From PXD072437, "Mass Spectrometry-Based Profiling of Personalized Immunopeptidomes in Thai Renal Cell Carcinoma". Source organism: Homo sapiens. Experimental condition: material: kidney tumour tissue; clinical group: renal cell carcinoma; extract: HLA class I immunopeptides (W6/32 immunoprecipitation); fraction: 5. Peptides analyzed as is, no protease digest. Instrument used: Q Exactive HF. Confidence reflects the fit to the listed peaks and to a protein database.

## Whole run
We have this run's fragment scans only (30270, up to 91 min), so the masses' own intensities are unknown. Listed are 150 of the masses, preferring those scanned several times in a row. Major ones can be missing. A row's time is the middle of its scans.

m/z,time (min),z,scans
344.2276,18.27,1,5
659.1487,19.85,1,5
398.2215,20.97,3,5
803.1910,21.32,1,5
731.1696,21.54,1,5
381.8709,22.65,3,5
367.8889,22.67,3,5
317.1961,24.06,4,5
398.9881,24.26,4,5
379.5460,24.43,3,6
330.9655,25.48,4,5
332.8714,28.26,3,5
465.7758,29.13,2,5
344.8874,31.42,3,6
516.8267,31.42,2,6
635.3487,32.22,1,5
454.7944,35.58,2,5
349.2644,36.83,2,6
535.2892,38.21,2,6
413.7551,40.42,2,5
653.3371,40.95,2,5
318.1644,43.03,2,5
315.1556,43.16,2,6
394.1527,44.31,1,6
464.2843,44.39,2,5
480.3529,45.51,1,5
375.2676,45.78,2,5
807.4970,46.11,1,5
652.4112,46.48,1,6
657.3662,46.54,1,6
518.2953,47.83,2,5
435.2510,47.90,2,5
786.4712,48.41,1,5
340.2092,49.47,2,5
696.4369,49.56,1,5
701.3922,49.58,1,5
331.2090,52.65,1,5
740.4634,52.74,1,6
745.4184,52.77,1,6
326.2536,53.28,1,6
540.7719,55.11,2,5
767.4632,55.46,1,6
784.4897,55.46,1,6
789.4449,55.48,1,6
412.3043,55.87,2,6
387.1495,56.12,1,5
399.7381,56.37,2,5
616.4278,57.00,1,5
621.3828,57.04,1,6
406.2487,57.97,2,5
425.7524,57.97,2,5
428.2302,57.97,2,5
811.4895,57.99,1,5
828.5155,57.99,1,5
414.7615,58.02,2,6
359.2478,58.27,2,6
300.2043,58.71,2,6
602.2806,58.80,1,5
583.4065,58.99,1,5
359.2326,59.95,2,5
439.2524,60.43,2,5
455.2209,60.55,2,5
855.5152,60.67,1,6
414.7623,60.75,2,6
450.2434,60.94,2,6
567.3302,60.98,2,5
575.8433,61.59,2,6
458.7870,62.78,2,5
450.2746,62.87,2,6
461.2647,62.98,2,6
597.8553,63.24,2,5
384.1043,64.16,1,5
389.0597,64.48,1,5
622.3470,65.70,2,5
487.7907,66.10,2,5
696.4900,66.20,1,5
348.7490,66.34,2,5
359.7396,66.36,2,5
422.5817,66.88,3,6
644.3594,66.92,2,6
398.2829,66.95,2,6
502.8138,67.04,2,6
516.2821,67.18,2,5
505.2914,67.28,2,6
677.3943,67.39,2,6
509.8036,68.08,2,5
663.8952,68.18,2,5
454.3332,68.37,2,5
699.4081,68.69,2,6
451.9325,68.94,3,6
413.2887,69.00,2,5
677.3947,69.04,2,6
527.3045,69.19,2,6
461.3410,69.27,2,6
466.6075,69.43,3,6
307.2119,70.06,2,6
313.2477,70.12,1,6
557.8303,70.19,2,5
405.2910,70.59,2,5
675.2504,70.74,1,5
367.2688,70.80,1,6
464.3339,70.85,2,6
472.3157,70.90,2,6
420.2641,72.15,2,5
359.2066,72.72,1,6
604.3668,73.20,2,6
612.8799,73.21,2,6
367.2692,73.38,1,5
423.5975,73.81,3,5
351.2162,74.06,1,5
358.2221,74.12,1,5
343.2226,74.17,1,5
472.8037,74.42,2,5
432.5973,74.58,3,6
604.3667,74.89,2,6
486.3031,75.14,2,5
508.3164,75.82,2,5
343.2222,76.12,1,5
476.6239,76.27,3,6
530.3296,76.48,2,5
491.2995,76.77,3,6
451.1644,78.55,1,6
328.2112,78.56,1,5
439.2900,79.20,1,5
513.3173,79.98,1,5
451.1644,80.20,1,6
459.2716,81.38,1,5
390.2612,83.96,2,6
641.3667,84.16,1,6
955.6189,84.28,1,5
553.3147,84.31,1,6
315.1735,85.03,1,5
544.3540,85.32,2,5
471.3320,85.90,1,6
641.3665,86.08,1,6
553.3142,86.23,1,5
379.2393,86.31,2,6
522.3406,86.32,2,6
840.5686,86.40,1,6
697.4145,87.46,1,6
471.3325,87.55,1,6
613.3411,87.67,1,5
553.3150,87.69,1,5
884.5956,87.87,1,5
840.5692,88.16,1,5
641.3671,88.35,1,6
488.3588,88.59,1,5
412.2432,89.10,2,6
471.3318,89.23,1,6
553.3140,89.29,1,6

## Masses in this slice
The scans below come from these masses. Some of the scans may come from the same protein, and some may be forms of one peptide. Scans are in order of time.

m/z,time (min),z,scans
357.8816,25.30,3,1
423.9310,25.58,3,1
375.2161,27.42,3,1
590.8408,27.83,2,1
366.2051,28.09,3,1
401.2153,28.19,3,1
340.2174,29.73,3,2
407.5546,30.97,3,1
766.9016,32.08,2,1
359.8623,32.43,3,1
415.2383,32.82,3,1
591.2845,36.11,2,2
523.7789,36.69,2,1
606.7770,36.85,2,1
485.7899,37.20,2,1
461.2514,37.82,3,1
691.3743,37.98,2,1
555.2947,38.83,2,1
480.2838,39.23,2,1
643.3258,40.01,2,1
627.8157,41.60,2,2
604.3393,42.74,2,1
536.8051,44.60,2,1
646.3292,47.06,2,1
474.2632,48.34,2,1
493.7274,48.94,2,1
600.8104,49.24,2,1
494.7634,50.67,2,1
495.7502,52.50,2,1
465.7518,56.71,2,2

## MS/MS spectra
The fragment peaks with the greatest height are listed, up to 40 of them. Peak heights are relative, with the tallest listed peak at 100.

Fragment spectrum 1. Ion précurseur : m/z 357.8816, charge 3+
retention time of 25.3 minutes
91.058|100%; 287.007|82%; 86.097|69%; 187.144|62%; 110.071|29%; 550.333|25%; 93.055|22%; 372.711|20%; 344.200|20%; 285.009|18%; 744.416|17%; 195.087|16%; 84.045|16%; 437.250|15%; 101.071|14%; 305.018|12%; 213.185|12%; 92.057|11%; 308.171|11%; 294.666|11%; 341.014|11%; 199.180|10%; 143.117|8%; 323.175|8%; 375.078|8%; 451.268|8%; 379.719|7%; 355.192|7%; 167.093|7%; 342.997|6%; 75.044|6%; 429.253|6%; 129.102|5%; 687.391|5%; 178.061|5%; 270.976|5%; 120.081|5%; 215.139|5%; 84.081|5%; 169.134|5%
Annotation:
  437.25 y(3) +YRV
  550.33 y(4) +L
  687.39 y(5) +H
  344.20 y(5)++
  744.42 y(6) +G
  372.71 y(6)++
  429.25 y(7)++ +I
  215.14 b(2) +TL
  187.14 a(2)
  308.17 int(IGH)
  86.10 Imm-L/I
  110.07 Imm-H
Proposed sequence: TLIGHLYRV 99%
Protein: Arf-GAP with Rho-GAP domain, ANK repeat and PH domain-containing protein 3 (ARAP3, Q8WWN8)

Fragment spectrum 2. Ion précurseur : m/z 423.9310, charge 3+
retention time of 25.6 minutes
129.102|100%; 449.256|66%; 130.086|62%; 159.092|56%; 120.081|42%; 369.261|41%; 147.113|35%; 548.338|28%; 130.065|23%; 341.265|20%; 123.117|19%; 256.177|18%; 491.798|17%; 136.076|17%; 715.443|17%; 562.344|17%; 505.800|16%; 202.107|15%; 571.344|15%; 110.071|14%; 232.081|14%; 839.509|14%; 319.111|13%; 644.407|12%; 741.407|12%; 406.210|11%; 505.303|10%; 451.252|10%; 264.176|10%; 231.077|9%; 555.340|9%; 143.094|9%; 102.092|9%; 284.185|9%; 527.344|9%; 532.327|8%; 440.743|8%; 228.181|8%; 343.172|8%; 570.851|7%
Annotation:
  147.11 y(1) +K
  644.41 y(5)
  715.44 y(6) +A
  256.18 b(2) +RV
  369.26 b(3) +L
  555.34 b(4) +W
  741.41 b(6) +AD
  449.26 b(7)++ +R
  505.80 b(8)++ +L
  562.34 b(9)++ +L
  129.10 y(1)-H2O
  130.09 y(1)-NH3
  548.34 y(9)-H2O++
  120.08 b(2)-NH3++
  440.74 b(7)-NH3++
  228.18 a(2)
  341.27 a(3)
  527.34 a(4)
  343.17 int(ADR)
  159.09 Imm-W
Proposed sequence: RVLWADRLLK 99%
Protein: Beta-galactosidase-1-like protein (GLB1L, Q6UWU2)

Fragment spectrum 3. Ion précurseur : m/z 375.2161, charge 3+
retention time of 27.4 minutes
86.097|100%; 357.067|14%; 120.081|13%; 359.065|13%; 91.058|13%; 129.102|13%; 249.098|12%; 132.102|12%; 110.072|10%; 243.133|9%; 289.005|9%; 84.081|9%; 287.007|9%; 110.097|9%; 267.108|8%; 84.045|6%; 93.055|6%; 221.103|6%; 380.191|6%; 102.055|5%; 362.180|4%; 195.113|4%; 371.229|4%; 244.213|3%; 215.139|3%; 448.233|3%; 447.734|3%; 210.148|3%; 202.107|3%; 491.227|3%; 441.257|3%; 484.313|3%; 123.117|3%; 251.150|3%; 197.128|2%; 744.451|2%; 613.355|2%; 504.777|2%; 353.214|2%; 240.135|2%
Annotation:
  132.10 y(1) +L
  744.45 y(6)
  441.26 y(7)++ +H
  243.13 b(2) +LE
  380.19 b(3) +H
  484.31 y(4)-H2O
  613.36 y(5)-H2O
  362.18 b(3)-H2O
  215.14 a(2)
  249.10 int(EH-H2O)
  251.15 int(HL)
  267.11 int(EH)
  371.23 int(LEK)
  84.05 Imm-E-H2O
  84.08 Imm-K-NH3
  86.10 Imm-L/I
  102.06 Imm-E
  110.07 Imm-H
Proposed sequence: LEHLEKLEL 90%
Protein: Leucine-rich repeat serine/threonine-protein kinase 2 (LRRK2, Q5S007)

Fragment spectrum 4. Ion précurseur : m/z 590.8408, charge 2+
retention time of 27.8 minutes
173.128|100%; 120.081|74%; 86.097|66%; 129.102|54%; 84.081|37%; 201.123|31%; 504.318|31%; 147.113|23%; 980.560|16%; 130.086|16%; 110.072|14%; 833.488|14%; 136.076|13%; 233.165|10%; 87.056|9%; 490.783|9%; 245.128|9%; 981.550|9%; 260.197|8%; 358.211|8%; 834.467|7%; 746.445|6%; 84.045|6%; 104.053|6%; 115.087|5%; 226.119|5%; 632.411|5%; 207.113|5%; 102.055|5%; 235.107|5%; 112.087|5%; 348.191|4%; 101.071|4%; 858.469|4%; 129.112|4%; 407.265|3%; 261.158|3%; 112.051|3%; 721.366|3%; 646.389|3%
Annotation:
  147.11 y(1) +K
  260.20 y(2) +L
  407.27 y(3) +F
  504.32 y(4) +P
  632.41 y(5) +K
  833.49 y(7) +SN
  980.56 y(8) +F
  490.78 y(8)++
  201.12 b(2) +SL
  348.19 b(3) +F
  129.10 y(1)-H2O
  130.09 y(1)-NH3
  173.13 a(2)
  207.11 int(FS-CO)
  233.17 int(LF-CO)
  235.11 int(FS)
  245.13 int(PF)
  261.16 int(LF)
  358.21 int(PFL)
  84.08 Imm-K-NH3
  86.10 Imm-L/I
  87.06 Imm-N
  120.08 Imm-F
Proposed sequence: SLFSNKPFLK 99%
Protein: Histone-lysine N-methyltransferase ASH1L (ASH1L, Q9NR48)

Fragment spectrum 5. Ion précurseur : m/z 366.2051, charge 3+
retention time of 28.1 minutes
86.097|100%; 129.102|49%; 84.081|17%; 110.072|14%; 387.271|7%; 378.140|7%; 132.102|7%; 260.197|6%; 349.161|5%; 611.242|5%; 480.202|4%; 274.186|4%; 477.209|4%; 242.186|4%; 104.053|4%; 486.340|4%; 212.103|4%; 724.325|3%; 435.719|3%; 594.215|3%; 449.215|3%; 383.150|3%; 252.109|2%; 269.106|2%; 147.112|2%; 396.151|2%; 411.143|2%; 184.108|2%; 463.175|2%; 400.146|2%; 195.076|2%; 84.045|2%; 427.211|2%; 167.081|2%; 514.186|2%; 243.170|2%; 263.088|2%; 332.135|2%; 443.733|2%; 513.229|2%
Annotation:
  132.10 y(1) +I
  260.20 y(2) +K
  443.73 y(7)++
  724.33 b(6)
  242.19 y(2)-H2O
  243.17 y(2)-NH3
  184.11 int(PN-CO)
  212.10 int(PN)
  252.11 int(NH)
  263.09 int(MM)
  269.11 int(HM)
  349.16 int(PNH)
  383.15 int(NHM)
  400.15 int(HMM)
  480.20 int(PNHM)
  513.23 int(HMML)
  514.19 int(NHMM)
  611.24 int(PNHMM)
  84.08 Imm-K-NH3
  86.10 Imm-L/I
  104.05 Imm-M
  110.07 Imm-H
Proposed sequence: LPNHMMLKI 98%
Protein: Exosome complex component 10 (EXOSC10, Q01780)

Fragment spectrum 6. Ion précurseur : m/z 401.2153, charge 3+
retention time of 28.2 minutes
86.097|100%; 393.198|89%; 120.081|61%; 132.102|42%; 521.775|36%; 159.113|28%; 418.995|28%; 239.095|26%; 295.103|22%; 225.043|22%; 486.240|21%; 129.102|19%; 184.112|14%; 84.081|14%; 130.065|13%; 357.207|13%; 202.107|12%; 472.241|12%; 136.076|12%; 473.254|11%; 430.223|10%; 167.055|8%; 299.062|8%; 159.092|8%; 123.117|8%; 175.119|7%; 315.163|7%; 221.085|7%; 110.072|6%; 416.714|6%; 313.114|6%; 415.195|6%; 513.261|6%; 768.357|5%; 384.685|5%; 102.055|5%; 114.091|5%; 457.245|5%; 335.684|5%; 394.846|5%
Annotation:
  132.10 y(1) +L
  415.20 b(3) +REE
  335.68 b(5)++ +VR
  393.20 b(6)++ +D
  486.24 b(7)++ +W
  114.09 y(1)-H2O
  768.36 b(6)-NH3
  384.69 b(6)-NH3++
  86.10 Imm-L/I
  102.06 Imm-E
  159.09 Imm-W
Proposed sequence: REEVRDWVL 99%
Protein: Intraflagellar transport protein 172 homolog (IFT172, Q9UG01)

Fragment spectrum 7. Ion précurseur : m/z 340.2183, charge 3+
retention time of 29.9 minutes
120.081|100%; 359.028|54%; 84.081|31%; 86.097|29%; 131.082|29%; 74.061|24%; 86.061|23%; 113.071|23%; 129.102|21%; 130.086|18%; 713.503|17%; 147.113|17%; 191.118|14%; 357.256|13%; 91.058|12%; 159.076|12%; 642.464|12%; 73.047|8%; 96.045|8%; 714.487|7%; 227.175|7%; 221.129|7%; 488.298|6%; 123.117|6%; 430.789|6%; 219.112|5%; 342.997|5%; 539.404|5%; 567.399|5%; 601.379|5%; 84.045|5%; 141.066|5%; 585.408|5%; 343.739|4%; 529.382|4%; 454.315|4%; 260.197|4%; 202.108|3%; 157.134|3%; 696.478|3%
Annotation:
  147.11 y(1) +K
  74.06 y(1)++
  260.20 y(2) +L
  529.38 y(4) +RL
  642.46 y(5) +I
  713.50 y(6) +A
  357.26 y(6)++
  430.79 y(7)++ +F
  159.08 b(2) +GT
  129.10 y(1)-H2O
  130.09 y(1)-NH3
  696.48 y(6)-NH3
  141.07 b(2)-H2O
  131.08 a(2)
  191.12 int(FA-CO)
  219.11 int(FA)
  227.18 int(LL)
  454.32 int(AIRL)
  488.30 int(FAIR)
  84.08 Imm-K-NH3
  86.10 Imm-L/I
  120.08 Imm-F
Proposed sequence: GTFAIRLLK 99%
Protein: Serpin B9 (SERPINB9, P50453)

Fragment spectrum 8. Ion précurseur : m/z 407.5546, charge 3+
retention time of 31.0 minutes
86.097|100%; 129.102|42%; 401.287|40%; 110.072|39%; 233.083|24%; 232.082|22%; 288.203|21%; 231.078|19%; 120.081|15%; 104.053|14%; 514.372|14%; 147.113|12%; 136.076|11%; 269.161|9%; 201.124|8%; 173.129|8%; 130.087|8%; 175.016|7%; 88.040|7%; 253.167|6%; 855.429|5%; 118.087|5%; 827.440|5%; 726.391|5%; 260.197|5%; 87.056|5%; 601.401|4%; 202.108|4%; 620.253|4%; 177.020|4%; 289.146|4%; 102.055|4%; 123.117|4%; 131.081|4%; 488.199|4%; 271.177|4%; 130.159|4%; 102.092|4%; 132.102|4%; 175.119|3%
Annotation:
  132.10 y(1) +L
  288.20 y(2) +R
  401.29 y(3) +L
  514.37 y(4) +I
  601.40 y(5) +S
  620.25 b(5)
  271.18 y(2)-NH3
  488.20 b(4)-NH3
  173.13 int(SI-CO)
  201.12 int(SI)
  86.10 Imm-L/I
  87.06 Imm-N
  88.04 Imm-D
  104.05 Imm-M
Proposed sequence: KMMNDSILRL 99%
Protein: Antiviral innate immune response receptor RIG-I (RIGI, O95786)

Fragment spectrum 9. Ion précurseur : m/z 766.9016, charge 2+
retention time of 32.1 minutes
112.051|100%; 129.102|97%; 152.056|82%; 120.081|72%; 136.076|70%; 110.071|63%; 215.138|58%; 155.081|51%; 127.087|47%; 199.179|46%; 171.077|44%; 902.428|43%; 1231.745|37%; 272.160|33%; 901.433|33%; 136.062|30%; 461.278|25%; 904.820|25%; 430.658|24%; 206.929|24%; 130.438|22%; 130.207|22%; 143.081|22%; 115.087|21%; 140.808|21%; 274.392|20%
Annotation: -
Proposed sequence: unknown

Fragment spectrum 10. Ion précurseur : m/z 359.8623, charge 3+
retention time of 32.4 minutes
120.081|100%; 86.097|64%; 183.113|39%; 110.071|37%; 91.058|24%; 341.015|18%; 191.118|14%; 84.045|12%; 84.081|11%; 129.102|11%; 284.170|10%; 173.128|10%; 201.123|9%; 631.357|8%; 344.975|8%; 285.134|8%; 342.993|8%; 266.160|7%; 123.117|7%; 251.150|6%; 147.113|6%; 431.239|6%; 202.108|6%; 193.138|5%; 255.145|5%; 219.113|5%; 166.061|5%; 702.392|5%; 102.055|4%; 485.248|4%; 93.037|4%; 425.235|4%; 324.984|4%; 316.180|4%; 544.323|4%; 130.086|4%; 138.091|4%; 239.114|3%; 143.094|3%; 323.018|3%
Annotation:
  147.11 y(1) +K
  284.17 y(2) +H
  431.24 y(3) +F
  544.32 y(4) +L
  631.36 y(5) +S
  316.18 y(5)++
  702.39 y(6) +A
  425.24 y(7)++ +F
  129.10 y(1)-H2O
  130.09 y(1)-NH3
  266.16 y(2)-H2O
  102.06 a(1)
  201.12 a(2)
  191.12 int(FA-CO)
  219.11 int(FA)
  285.13 int(FH)
  485.25 int(SLFH)
  84.05 Imm-E-H2O
  84.08 Imm-K-NH3
  86.10 Imm-L/I
  110.07 Imm-H
  120.08 Imm-F
Proposed sequence: EVFASLFHK 99%
Protein: Inverted formin-2 (INF2, Q27J81)

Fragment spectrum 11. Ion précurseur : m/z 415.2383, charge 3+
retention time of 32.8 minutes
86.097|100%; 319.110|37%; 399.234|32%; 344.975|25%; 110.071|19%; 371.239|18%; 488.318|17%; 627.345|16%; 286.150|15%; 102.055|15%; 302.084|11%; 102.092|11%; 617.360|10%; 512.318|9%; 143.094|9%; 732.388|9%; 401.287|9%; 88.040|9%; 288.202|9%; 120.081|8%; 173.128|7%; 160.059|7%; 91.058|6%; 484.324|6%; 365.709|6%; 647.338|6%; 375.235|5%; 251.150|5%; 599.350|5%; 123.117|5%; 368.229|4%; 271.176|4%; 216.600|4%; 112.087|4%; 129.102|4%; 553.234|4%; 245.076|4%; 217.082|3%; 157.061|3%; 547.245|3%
Annotation:
  288.20 y(2) +RL
  401.29 y(3) +L
  488.32 y(4) +S
  617.36 y(5) +E
  732.39 y(6) +D
  286.15 b(2) +RE
  399.23 b(3) +I
  512.32 b(4) +L
  627.35 b(5) +D
  271.18 y(2)-NH3
  599.35 y(5)-H2O
  371.24 a(3)
  484.32 a(4)
  217.08 int(ES)
  245.08 int(DE)
  86.10 Imm-L/I
  88.04 Imm-D
  102.06 Imm-E
  112.09 Imm-R-NH3
Proposed sequence: REILDESLRL 99%
Protein: Programmed cell death 6-interacting protein (PDCD6IP, Q8WUM4)

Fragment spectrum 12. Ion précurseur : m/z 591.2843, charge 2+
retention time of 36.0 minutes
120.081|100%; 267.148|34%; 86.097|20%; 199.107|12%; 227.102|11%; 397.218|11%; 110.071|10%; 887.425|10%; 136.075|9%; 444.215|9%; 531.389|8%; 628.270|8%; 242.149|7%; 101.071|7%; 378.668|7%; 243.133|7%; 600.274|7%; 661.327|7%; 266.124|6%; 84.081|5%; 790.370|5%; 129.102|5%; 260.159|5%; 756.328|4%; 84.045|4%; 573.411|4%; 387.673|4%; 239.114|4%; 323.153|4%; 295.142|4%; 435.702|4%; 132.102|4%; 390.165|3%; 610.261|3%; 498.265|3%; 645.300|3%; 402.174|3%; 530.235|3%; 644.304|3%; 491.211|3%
Annotation:
  132.10 y(1) +L
  260.16 y(2) +Q
  397.22 y(3) +H
  498.27 y(4) +T
  661.33 y(5) +Y
  790.37 y(6) +E
  887.43 y(7) +P
  444.22 y(7)++
  295.14 b(2) +FF
  242.15 y(2)-H2O
  243.13 y(2)-NH3
  644.30 y(5)-NH3
  435.70 y(7)-NH3++
  267.15 a(2)
  199.11 int(PE-CO)
  227.10 int(PE)
  239.11 int(TH)
  266.12 int(HQ)
  390.17 int(PEY)
  402.17 int(YTH)
  491.21 int(PEYT)
  530.24 int(YTHQ)
  628.27 int(PEYTH)
  756.33 int(PEYTHQ)
  84.05 Imm-E-H2O
  86.10 Imm-L/I
  101.07 Imm-Q
  110.07 Imm-H
  120.08 Imm-F
  136.08 Imm-Y
Proposed sequence: FFPEYTHQL 99%
Protein: Histone acetyltransferase type B catalytic subunit (HAT1, O14929)

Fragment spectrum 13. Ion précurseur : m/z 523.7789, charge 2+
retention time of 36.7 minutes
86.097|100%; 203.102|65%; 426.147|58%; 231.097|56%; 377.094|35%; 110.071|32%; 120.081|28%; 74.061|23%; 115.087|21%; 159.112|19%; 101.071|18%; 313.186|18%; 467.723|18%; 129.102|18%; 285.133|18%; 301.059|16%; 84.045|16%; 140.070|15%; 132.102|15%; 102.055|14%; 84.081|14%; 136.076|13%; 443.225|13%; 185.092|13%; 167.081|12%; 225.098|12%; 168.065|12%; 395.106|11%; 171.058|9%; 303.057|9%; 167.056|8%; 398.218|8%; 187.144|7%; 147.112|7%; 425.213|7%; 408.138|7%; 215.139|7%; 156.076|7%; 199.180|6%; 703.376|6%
Annotation:
  132.10 y(1) +L
  443.23 y(4) +HSS
  703.38 y(6) +LF
  231.10 b(2) +TE
  425.21 y(4)-H2O
  74.06 a(1)
  203.10 a(2)
  225.10 int(HS)
  285.13 int(FH)
  398.22 int(LFH)
  84.05 Imm-E-H2O
  86.10 Imm-L/I
  102.06 Imm-E
  110.07 Imm-H
  120.08 Imm-F
Proposed sequence: TEILFHSSL 80%
Protein: Nucleolar protein 6 (NOL6, Q9H6R4), if the peptide is right

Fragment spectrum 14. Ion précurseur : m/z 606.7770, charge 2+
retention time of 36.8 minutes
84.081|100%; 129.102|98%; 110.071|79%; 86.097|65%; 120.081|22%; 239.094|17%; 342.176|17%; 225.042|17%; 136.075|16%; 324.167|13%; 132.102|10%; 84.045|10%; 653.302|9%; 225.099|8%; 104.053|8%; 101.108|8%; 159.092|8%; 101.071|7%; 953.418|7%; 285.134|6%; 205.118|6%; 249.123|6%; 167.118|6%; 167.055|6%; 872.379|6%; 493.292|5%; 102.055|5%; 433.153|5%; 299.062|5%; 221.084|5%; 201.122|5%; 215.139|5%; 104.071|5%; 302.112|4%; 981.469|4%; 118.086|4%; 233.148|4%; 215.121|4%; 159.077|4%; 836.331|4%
Annotation:
  118.09 y(1) +V
  205.12 y(2) +S
  342.18 y(3) +H
  953.42 y(7)
  324.17 y(3)-H2O
  101.11 a(1)
  433.15 int(MWD)
  84.08 Imm-K-NH3
  104.05 Imm-M
  110.07 Imm-H
  120.08 Imm-F
  136.08 Imm-Y
  159.09 Imm-W
Proposed sequence: KMWDYFHSV 99%
Protein: Ectonucleotide pyrophosphatase/phosphodiesterase family member 3 (ENPP3, O14638)

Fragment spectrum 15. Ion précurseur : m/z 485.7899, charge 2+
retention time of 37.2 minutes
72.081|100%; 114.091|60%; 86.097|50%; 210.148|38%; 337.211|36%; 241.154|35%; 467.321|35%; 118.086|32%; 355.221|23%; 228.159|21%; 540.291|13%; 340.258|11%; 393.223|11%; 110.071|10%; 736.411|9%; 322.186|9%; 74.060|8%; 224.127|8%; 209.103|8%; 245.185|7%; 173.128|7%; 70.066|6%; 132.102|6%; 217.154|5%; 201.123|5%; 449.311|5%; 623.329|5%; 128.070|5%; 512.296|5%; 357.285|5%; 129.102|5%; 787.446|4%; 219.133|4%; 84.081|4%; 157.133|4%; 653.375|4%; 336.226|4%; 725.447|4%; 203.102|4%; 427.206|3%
Annotation:
  118.09 y(1) +V
  217.15 y(2) +V
  322.19 b(3) +IAH
  393.22 b(4) +A
  540.29 b(5) +F
  653.38 b(6) +I
  736.41 b(7)-H2O
  157.13 a(2)
  512.30 a(5)
  173.13 int(TV-CO)
  201.12 int(TV)
  209.10 int(AH)
  427.21 int(AHAF)
  72.08 Imm-V
  74.06 Imm-T
  86.10 Imm-L/I
  110.07 Imm-H
Proposed sequence: IAHAFITVV 99%
Protein: Ubiquitin carboxyl-terminal hydrolase 34 (USP34, Q70CQ2)

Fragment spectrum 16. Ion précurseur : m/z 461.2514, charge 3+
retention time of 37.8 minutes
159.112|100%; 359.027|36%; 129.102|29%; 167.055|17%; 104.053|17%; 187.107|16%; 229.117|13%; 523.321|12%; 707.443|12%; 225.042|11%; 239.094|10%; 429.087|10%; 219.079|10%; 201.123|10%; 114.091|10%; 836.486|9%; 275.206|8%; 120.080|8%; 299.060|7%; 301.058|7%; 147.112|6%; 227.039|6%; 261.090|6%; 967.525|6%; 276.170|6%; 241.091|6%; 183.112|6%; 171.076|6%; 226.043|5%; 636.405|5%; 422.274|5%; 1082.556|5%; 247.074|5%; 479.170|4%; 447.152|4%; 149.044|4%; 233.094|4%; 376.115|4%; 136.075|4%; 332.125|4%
Annotation:
  147.11 y(1) +K
  275.21 y(2) +K
  422.27 y(3) +F
  523.32 y(4) +T
  636.41 y(5) +I
  707.44 y(6) +A
  836.49 y(7) +E
  967.53 y(8) +M
  1082.56 y(9) +D
  187.11 b(2) +SV
  129.10 y(1)-H2O
  159.11 a(2)
  201.12 int(LD-CO)
  219.08 int(DM-CO)
  229.12 int(LD)
  233.09 int(ME-CO)
  247.07 int(DM)
  261.09 int(ME)
  276.17 int(FK)
  332.13 int(MEA)
  376.12 int(DME)
  447.15 int(DMEA)
  104.05 Imm-M
  120.08 Imm-F
Proposed sequence: SVLDMEAITFKK 99%
Protein: Calpain-1 catalytic subunit (CAPN1, P07384)

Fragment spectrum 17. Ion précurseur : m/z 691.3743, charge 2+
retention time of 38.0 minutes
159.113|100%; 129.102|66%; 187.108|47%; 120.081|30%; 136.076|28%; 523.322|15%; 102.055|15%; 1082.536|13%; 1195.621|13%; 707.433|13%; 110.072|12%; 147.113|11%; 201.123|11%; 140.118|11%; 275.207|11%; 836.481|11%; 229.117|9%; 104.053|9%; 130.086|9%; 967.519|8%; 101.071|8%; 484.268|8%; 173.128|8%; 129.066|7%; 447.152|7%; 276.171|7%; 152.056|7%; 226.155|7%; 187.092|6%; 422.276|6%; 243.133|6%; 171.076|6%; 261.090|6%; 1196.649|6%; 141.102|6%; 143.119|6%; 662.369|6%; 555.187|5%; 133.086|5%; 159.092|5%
The same neutral mass as scan 16, at another charge and at about the same time. The peaks in common include scan 16's y(1), y(2), y(3), y(4), y(6), y(7), y(8) and y(9).
Annotation:
  147.11 y(1) +K
  275.21 y(2) +K
  422.28 y(3) +F
  523.32 y(4) +T
  707.43 y(6) +AI
  836.48 y(7) +E
  967.52 y(8) +M
  484.27 y(8)++
  1082.54 y(9) +D
  1195.62 y(10) +L
  187.11 b(2) +SV
  129.10 y(1)-H2O
  130.09 y(1)-NH3
  159.11 a(2)
  201.12 int(LD-CO)
  229.12 int(LD)
  261.09 int(ME)
  276.17 int(FK)
  447.15 int(DMEA)
  102.06 Imm-E
  104.05 Imm-M
  120.08 Imm-F
Proposed sequence: SVLDMEAITFKK 99%
Protein: Calpain-1 catalytic subunit (CAPN1, P07384)

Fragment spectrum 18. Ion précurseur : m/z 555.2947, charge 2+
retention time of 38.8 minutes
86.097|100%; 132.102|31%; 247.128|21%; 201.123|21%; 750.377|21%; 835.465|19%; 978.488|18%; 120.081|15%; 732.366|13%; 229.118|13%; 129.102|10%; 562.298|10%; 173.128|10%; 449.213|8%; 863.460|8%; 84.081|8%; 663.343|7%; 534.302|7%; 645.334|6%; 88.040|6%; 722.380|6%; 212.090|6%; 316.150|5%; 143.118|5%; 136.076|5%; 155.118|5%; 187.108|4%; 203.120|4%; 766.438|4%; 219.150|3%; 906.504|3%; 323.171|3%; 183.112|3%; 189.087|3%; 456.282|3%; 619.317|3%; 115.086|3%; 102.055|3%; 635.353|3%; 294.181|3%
Annotation:
  132.10 y(1) +L
  247.13 y(2) +D
  449.21 b(3) +REY
  562.30 b(4) +I
  663.34 b(5) +T
  750.38 b(6) +S
  863.46 b(7) +L
  978.49 b(8) +D
  229.12 y(2)-H2O
  645.33 b(5)-H2O
  323.17 b(5)-H2O++
  732.37 b(6)-H2O
  534.30 a(4)
  635.35 a(5)
  722.38 a(6)
  835.47 a(7)
  173.13 int(SL-CO)
  183.11 int(SL-H2O)
  189.09 int(TS)
  201.12 int(SL)
  316.15 int(SLD)
  86.10 Imm-L/I
  88.04 Imm-D
  102.06 Imm-E
  136.08 Imm-Y
Proposed sequence: REYITSLDL 99%
Protein: Leucine-rich repeat serine/threonine-protein kinase 2 (LRRK2, Q5S007)

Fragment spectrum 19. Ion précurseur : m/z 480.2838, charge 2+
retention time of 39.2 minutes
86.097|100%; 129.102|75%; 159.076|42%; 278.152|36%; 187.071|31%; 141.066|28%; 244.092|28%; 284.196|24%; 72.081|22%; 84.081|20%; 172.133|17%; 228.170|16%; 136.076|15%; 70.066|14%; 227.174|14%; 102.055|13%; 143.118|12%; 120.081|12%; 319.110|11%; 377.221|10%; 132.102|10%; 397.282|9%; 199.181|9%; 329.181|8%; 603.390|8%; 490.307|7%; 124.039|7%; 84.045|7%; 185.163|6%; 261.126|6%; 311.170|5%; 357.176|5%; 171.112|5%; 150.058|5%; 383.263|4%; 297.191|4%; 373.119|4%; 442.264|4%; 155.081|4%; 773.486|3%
Annotation:
  150.06 y(1) +M
  278.15 y(2) +K
  377.22 y(3) +V
  490.31 y(4) +I
  603.39 y(5) +I
  773.49 y(7) +GL
  187.07 b(2) +GE
  244.09 b(3) +G
  357.18 b(4) +L
  261.13 y(2)-NH3
  159.08 a(2)
  329.18 a(4)
  143.12 int(GL-CO)
  171.11 int(GL)
  199.18 int(LI-CO)
  227.17 int(LI)
  228.17 int(VK)
  284.20 int(GLI)
  397.28 int(GLII)
  72.08 Imm-V
  84.05 Imm-E-H2O
  84.08 Imm-K-NH3
  86.10 Imm-L/I
  102.06 Imm-E
Proposed sequence: GEGLIIVKM 99%
Protein: Rap guanine nucleotide exchange factor 4 (RAPGEF4, Q8WZA2)

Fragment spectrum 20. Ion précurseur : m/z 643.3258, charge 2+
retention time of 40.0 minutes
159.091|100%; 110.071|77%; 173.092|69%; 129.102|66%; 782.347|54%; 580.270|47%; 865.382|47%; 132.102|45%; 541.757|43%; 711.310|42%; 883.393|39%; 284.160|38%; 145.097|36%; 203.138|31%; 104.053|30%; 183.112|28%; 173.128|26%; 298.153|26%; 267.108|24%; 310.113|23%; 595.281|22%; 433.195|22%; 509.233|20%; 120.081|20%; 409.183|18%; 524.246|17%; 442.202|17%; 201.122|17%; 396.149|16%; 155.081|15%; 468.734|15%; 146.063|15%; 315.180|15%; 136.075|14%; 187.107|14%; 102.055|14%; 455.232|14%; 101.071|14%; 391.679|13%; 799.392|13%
Annotation:
  132.10 y(1) +L
  203.14 y(2) +A
  267.11 b(2) +HE
  396.15 b(3) +E
  509.23 b(4) +I
  580.27 b(5) +A
  711.31 b(6) +M
  782.35 b(7) +A
  391.68 b(7)++
  883.39 b(8) +T
  442.20 b(8)++
  865.38 b(8)-H2O
  433.20 b(8)-H2O++
  145.10 int(AT-CO)
  155.08 int(AT-H2O)
  173.09 int(AT)
  173.13 int(TV-CO)
  183.11 int(TV-H2O)
  201.12 int(TV)
  102.06 Imm-E
  104.05 Imm-M
  110.07 Imm-H
Proposed sequence: HEEIAMATVTAL 99%
Protein: Fructose-bisphosphate aldolase A (ALDOA, P04075)

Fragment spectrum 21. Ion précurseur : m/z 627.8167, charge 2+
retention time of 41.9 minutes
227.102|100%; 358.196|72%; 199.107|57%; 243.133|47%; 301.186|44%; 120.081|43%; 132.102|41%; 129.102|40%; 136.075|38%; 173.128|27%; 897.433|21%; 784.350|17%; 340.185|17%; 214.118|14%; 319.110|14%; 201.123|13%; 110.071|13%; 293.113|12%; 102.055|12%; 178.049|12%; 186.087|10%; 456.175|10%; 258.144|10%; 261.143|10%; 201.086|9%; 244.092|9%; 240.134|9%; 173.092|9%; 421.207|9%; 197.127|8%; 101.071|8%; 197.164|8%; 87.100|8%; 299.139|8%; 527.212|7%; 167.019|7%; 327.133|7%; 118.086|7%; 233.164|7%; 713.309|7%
Annotation:
  132.10 y(1) +L
  261.14 y(2) +E
  358.20 y(3) +P
  258.14 b(2) +KE
  421.21 b(3) +Y
  713.31 b(5) +YE
  784.35 b(6) +A
  897.43 b(7) +L
  243.13 y(2)-H2O
  340.19 y(3)-H2O
  240.13 b(2)-H2O
  456.18 int(EYY)
  527.21 int(YYEA)
  102.06 Imm-E
  136.08 Imm-Y
Proposed sequence: KEYYEALPEL 99%
Protein: Glycogen phosphorylase, liver form (PYGL, P06737)

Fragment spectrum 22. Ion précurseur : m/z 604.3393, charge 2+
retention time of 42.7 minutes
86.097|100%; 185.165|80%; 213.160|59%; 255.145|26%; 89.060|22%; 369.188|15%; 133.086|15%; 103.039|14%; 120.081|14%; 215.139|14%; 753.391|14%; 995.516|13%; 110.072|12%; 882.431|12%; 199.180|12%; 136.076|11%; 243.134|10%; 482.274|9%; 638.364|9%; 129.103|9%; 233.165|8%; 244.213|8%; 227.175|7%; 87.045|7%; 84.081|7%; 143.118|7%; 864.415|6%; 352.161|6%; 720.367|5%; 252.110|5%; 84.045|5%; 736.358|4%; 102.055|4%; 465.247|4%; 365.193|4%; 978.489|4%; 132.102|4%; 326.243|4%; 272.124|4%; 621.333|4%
Annotation:
  255.15 y(2) +HV
  369.19 y(3) +N
  482.27 y(4) +L
  638.36 y(6) +GV
  753.39 y(7) +D
  882.43 y(8) +E
  995.52 y(9) +L
  213.16 b(2) +VL
  326.24 b(3) +L
  352.16 y(3)-NH3
  465.25 y(4)-NH3
  621.33 y(6)-NH3
  736.36 y(7)-NH3
  864.42 y(8)-H2O
  978.49 y(9)-NH3
  185.17 a(2)
  199.18 int(LL-CO)
  215.14 int(LE-CO)
  227.18 int(LL)
  243.13 int(LE)
  252.11 int(NH)
  272.12 int(DGV)
  365.19 int(LNH)
  84.05 Imm-E-H2O
  86.10 Imm-L/I
  102.06 Imm-E
  110.07 Imm-H
Proposed sequence: VLLEDGVLNHV 99%
Protein: Rap guanine nucleotide exchange factor 4 (RAPGEF4, Q8WZA2)

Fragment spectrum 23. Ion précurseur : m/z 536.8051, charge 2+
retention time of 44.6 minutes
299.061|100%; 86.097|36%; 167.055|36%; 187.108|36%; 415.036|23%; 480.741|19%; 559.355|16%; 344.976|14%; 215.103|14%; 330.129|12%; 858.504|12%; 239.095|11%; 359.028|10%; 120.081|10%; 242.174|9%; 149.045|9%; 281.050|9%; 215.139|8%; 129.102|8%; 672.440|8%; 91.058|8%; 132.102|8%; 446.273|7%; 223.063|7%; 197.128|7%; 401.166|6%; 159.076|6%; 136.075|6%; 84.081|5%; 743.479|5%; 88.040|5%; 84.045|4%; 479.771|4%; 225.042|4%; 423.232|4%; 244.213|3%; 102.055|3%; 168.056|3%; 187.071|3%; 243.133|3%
Annotation:
  446.27 y(4)
  559.36 y(5) +L
  672.44 y(6) +I
  743.48 y(7) +A
  858.50 y(8) +D
  215.10 b(2) +DV
  330.13 b(3) +D
  401.17 b(4) +A
  88.04 a(1)
  187.11 a(2)
  86.10 Imm-L/I
Proposed sequence: DVDAILARTV 99%
Protein: Laminin subunit beta-2 (LAMB2, P55268)

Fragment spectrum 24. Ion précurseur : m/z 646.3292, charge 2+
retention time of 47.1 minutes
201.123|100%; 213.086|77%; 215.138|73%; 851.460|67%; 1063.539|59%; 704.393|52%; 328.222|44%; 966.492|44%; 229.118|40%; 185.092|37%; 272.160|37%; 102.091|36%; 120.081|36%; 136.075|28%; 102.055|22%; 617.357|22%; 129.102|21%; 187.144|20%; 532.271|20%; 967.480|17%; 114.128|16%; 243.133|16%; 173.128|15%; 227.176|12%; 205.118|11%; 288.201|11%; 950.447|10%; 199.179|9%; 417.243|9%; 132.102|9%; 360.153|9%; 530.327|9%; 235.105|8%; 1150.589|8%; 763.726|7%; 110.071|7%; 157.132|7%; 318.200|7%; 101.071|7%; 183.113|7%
Annotation:
  132.10 y(1) +L
  288.20 y(2) +R
  417.24 y(3) +E
  530.33 y(4) +I
  617.36 y(5) +S
  704.39 y(6) +S
  851.46 y(7) +F
  966.49 y(8) +D
  1063.54 y(9) +P
  532.27 y(9)++
  229.12 b(2) +VE
  201.12 a(2)
  185.09 int(PD-CO)
  213.09 int(PD)
  215.14 int(IE-CO)
  235.11 int(FS)
  243.13 int(IE)
  360.15 int(PDF)
  102.06 Imm-E
  120.08 Imm-F
Proposed sequence: VEPDFSSIERL 99%
Protein: Inverted formin-2 (INF2, Q27J81)

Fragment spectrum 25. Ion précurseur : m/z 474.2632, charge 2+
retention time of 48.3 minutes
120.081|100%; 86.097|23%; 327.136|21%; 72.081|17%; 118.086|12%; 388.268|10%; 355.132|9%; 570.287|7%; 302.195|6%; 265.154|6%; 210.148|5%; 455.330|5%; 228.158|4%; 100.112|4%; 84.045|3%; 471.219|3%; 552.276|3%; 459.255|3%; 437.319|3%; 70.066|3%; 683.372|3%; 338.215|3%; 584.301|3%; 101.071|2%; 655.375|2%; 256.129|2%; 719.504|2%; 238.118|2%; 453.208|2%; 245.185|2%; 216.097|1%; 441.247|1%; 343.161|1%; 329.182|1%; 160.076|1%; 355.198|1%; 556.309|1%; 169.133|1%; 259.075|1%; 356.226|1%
Annotation:
  118.09 y(1) +V
  265.15 y(2) +F
  355.20 b(4)
  570.29 b(6) +SQ
  683.37 b(7) +L
  552.28 b(6)-H2O
  169.13 a(2)
  655.38 a(7)
  216.10 int(SQ)
  238.12 int(PSA-H2O)
  256.13 int(PSA)
  329.18 int(SQL)
  343.16 int(PSAS)
  471.22 int(PSASQ)
  584.30 int(PSASQL)
  70.07 Imm-P
  72.08 Imm-V
  84.05 Imm-Q-NH3
  86.10 Imm-L/I
  101.07 Imm-Q
  120.08 Imm-F
Proposed sequence: VPSASQLFV 98%
Protein: SH3KBP1-binding protein 1 (SHKBP1, Q8TBC3)

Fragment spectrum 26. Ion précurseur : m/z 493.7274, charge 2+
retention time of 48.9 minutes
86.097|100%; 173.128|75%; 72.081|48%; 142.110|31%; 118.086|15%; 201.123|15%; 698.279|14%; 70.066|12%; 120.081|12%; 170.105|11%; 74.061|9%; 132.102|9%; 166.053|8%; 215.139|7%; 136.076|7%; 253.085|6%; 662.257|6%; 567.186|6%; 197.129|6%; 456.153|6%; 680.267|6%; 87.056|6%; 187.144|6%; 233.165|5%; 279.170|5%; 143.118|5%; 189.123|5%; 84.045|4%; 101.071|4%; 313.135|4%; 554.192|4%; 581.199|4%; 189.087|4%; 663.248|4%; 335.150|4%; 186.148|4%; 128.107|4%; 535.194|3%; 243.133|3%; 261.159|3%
Annotation: -
Proposed sequence: unknown

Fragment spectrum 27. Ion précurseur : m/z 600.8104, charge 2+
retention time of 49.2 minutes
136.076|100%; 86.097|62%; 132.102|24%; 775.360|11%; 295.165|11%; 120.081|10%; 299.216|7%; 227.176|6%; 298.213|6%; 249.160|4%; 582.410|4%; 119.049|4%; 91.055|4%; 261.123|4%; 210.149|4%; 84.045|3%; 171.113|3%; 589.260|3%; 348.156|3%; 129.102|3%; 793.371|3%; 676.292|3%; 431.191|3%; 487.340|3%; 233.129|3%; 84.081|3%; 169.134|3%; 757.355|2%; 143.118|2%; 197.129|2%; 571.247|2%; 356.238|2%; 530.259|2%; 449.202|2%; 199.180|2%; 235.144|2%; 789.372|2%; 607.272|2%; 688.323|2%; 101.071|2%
Annotation:
  132.10 y(1) +I
  295.17 y(2) +Y
  197.13 b(2) +VP
  793.37 b(8)
  530.26 b(5)-H2O
  688.32 b(7)-H2O
  775.36 b(8)-H2O
  169.13 a(2)
  233.13 int(PY-CO)
  261.12 int(PY)
  348.16 int(PYS)
  449.20 int(PYST)
  607.27 int(PYSTSA)
  86.10 Imm-L/I
  136.08 Imm-Y
Proposed sequence: VPYSTSASLYI 80%
Protein: Branched-chain-amino-acid aminotransferase, cytosolic (BCAT1, P54687), if the peptide is right

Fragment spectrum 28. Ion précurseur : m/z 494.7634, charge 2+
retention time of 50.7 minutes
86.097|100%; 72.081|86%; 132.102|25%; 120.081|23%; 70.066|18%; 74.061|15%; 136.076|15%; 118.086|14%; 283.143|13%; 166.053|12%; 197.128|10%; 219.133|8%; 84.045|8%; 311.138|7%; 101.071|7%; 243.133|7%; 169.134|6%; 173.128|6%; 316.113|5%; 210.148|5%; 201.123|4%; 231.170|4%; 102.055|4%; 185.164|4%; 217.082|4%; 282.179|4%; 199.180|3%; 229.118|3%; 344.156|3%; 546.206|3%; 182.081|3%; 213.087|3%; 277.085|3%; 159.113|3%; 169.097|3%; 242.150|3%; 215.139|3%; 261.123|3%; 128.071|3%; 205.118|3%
Annotation:
  132.10 y(1) +I
  219.13 y(2) +S
  229.12 b(2) +VE
  201.12 a(2)
  316.11 int(DEA)
  72.08 Imm-V
  84.05 Imm-E-H2O
  86.10 Imm-L/I
  102.06 Imm-E
Proposed sequence: VEDEALLSI 40%; or TEDEAVLVL 20%

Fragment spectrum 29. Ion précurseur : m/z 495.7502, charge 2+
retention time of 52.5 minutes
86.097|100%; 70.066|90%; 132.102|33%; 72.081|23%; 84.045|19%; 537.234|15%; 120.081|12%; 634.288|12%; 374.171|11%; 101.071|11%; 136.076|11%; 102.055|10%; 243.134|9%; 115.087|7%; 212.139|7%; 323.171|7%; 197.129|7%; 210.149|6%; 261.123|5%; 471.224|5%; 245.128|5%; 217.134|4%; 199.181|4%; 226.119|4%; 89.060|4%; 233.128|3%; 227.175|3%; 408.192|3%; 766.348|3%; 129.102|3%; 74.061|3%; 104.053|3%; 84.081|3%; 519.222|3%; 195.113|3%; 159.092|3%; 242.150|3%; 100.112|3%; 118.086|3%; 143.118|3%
Annotation:
  132.10 y(1) +I
  261.12 b(2) +YP
  408.19 b(3) +F
  537.23 b(4) +E
  634.29 b(5) +P
  242.15 y(2)-H2O
  243.13 y(2)-NH3
  519.22 b(4)-H2O
  233.13 a(2)
  195.11 int(PP)
  217.13 int(PF-CO)
  226.12 int(PQ)
  245.13 int(PF)
  323.17 int(PPQ)
  374.17 int(PFE)
  471.22 int(PFEP)
  70.07 Imm-P
  84.05 Imm-E-H2O
  86.10 Imm-L/I
  101.07 Imm-Q
  102.06 Imm-E
  120.08 Imm-F
  136.08 Imm-Y
Proposed sequence: YPFEPPQI 95%
Protein: Ubiquitin-conjugating enzyme E2 T (UBE2T, Q9NPD8)

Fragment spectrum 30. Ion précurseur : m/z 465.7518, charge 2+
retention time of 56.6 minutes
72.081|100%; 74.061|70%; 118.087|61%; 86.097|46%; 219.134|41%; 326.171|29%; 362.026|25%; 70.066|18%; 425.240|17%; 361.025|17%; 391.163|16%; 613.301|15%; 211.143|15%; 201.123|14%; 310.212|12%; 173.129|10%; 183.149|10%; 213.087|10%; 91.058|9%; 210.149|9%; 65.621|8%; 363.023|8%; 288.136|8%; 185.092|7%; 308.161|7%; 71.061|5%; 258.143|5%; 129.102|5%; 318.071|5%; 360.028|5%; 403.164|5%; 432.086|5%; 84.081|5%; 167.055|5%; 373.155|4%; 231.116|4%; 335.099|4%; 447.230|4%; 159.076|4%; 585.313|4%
Annotation:
  118.09 y(1) +V
  219.13 y(2) +T
  213.09 b(2) +DP
  326.17 b(3) +I
  425.24 b(4) +V
  613.30 b(6) +MG
  201.12 y(2)-H2O
  308.16 b(3)-H2O
  185.09 a(2)
  183.15 int(PI-CO)
  211.14 int(PI)
  231.12 int(VM)
  258.14 int(GVT)
  288.14 int(VMG)
  310.21 int(PIV)
  70.07 Imm-P
  72.08 Imm-V
  74.06 Imm-T
  86.10 Imm-L/I
Proposed sequence: DPIVMGVTV 99%
Protein: Eukaryotic translation initiation factor 5B (EIF5B, O60841)

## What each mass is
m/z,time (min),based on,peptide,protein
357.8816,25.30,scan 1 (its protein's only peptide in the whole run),TLIGHLYRV,ARAP3 (rests on one peptide)
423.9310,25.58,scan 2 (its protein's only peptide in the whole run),RVLWADRLLK,GLB1L (rests on one peptide)
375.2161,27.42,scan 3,LEHLEKLEL,LRRK2
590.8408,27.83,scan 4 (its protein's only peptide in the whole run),SLFSNKPFLK,ASH1L (rests on one peptide)
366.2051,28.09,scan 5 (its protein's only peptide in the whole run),LPNHMMLKI,EXOSC10 (rests on one peptide)
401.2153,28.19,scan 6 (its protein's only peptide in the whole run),REEVRDWVL,IFT172 (rests on one peptide)
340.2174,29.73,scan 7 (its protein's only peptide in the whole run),GTFAIRLLK,SERPINB9 (rests on one peptide)
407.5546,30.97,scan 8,KMMNDSILRL,RIGI
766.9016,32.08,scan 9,unassigned,-
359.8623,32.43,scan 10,EVFASLFHK,INF2
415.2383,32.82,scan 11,REILDESLRL,PDCD6IP
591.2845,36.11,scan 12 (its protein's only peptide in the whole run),FFPEYTHQL,HAT1 (rests on one peptide)
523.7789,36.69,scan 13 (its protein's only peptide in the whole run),TEILFHSSL (uncertain),"NOL6, if the peptide is right (rests on one peptide)"
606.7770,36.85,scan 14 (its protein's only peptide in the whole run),KMWDYFHSV,ENPP3 (rests on one peptide)
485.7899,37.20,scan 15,IAHAFITVV,USP34
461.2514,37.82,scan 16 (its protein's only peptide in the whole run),SVLDMEAITFKK,CAPN1 (rests on one peptide)
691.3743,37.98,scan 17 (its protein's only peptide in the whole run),SVLDMEAITFKK,CAPN1 (rests on one peptide)
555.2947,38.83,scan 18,REYITSLDL,LRRK2
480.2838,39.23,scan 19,GEGLIIVKM,RAPGEF4
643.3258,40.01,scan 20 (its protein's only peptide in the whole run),HEEIAMATVTAL,ALDOA (rests on one peptide)
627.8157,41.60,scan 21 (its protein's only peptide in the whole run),KEYYEALPEL,PYGL (rests on one peptide)
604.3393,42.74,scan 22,VLLEDGVLNHV,RAPGEF4
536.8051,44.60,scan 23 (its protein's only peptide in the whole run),DVDAILARTV,LAMB2 (rests on one peptide)
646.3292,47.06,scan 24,VEPDFSSIERL,INF2
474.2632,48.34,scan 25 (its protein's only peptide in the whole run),VPSASQLFV,SHKBP1 (rests on one peptide)
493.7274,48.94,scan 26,unassigned,-
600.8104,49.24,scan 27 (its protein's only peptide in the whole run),VPYSTSASLYI (uncertain),"BCAT1, if the peptide is right (rests on one peptide)"
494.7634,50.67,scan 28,VEDEALLSI (only a guess),-
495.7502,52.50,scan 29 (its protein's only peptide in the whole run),YPFEPPQI,UBE2T (rests on one peptide)
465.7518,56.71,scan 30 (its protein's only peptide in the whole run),DPIVMGVTV,EIF5B (rests on one peptide)

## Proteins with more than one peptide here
- Scans 3 and 18: 2 peptides of Leucine-rich repeat serine/threonine-protein kinase 2 (LRRK2, Q5S007). These scans cover residues 981-989 and 1010-1018 of its 2527 residues.
- Scans 10 and 24: 2 peptides of Inverted formin-2 (INF2, Q27J81). These scans cover residues 273-281 and 595-605 of its 1249 residues.
- Scans 19 and 22: 2 peptides of Rap guanine nucleotide exchange factor 4 (RAPGEF4, Q8WZA2). These scans cover residues 264-274 and 706-714 of its 1011 residues.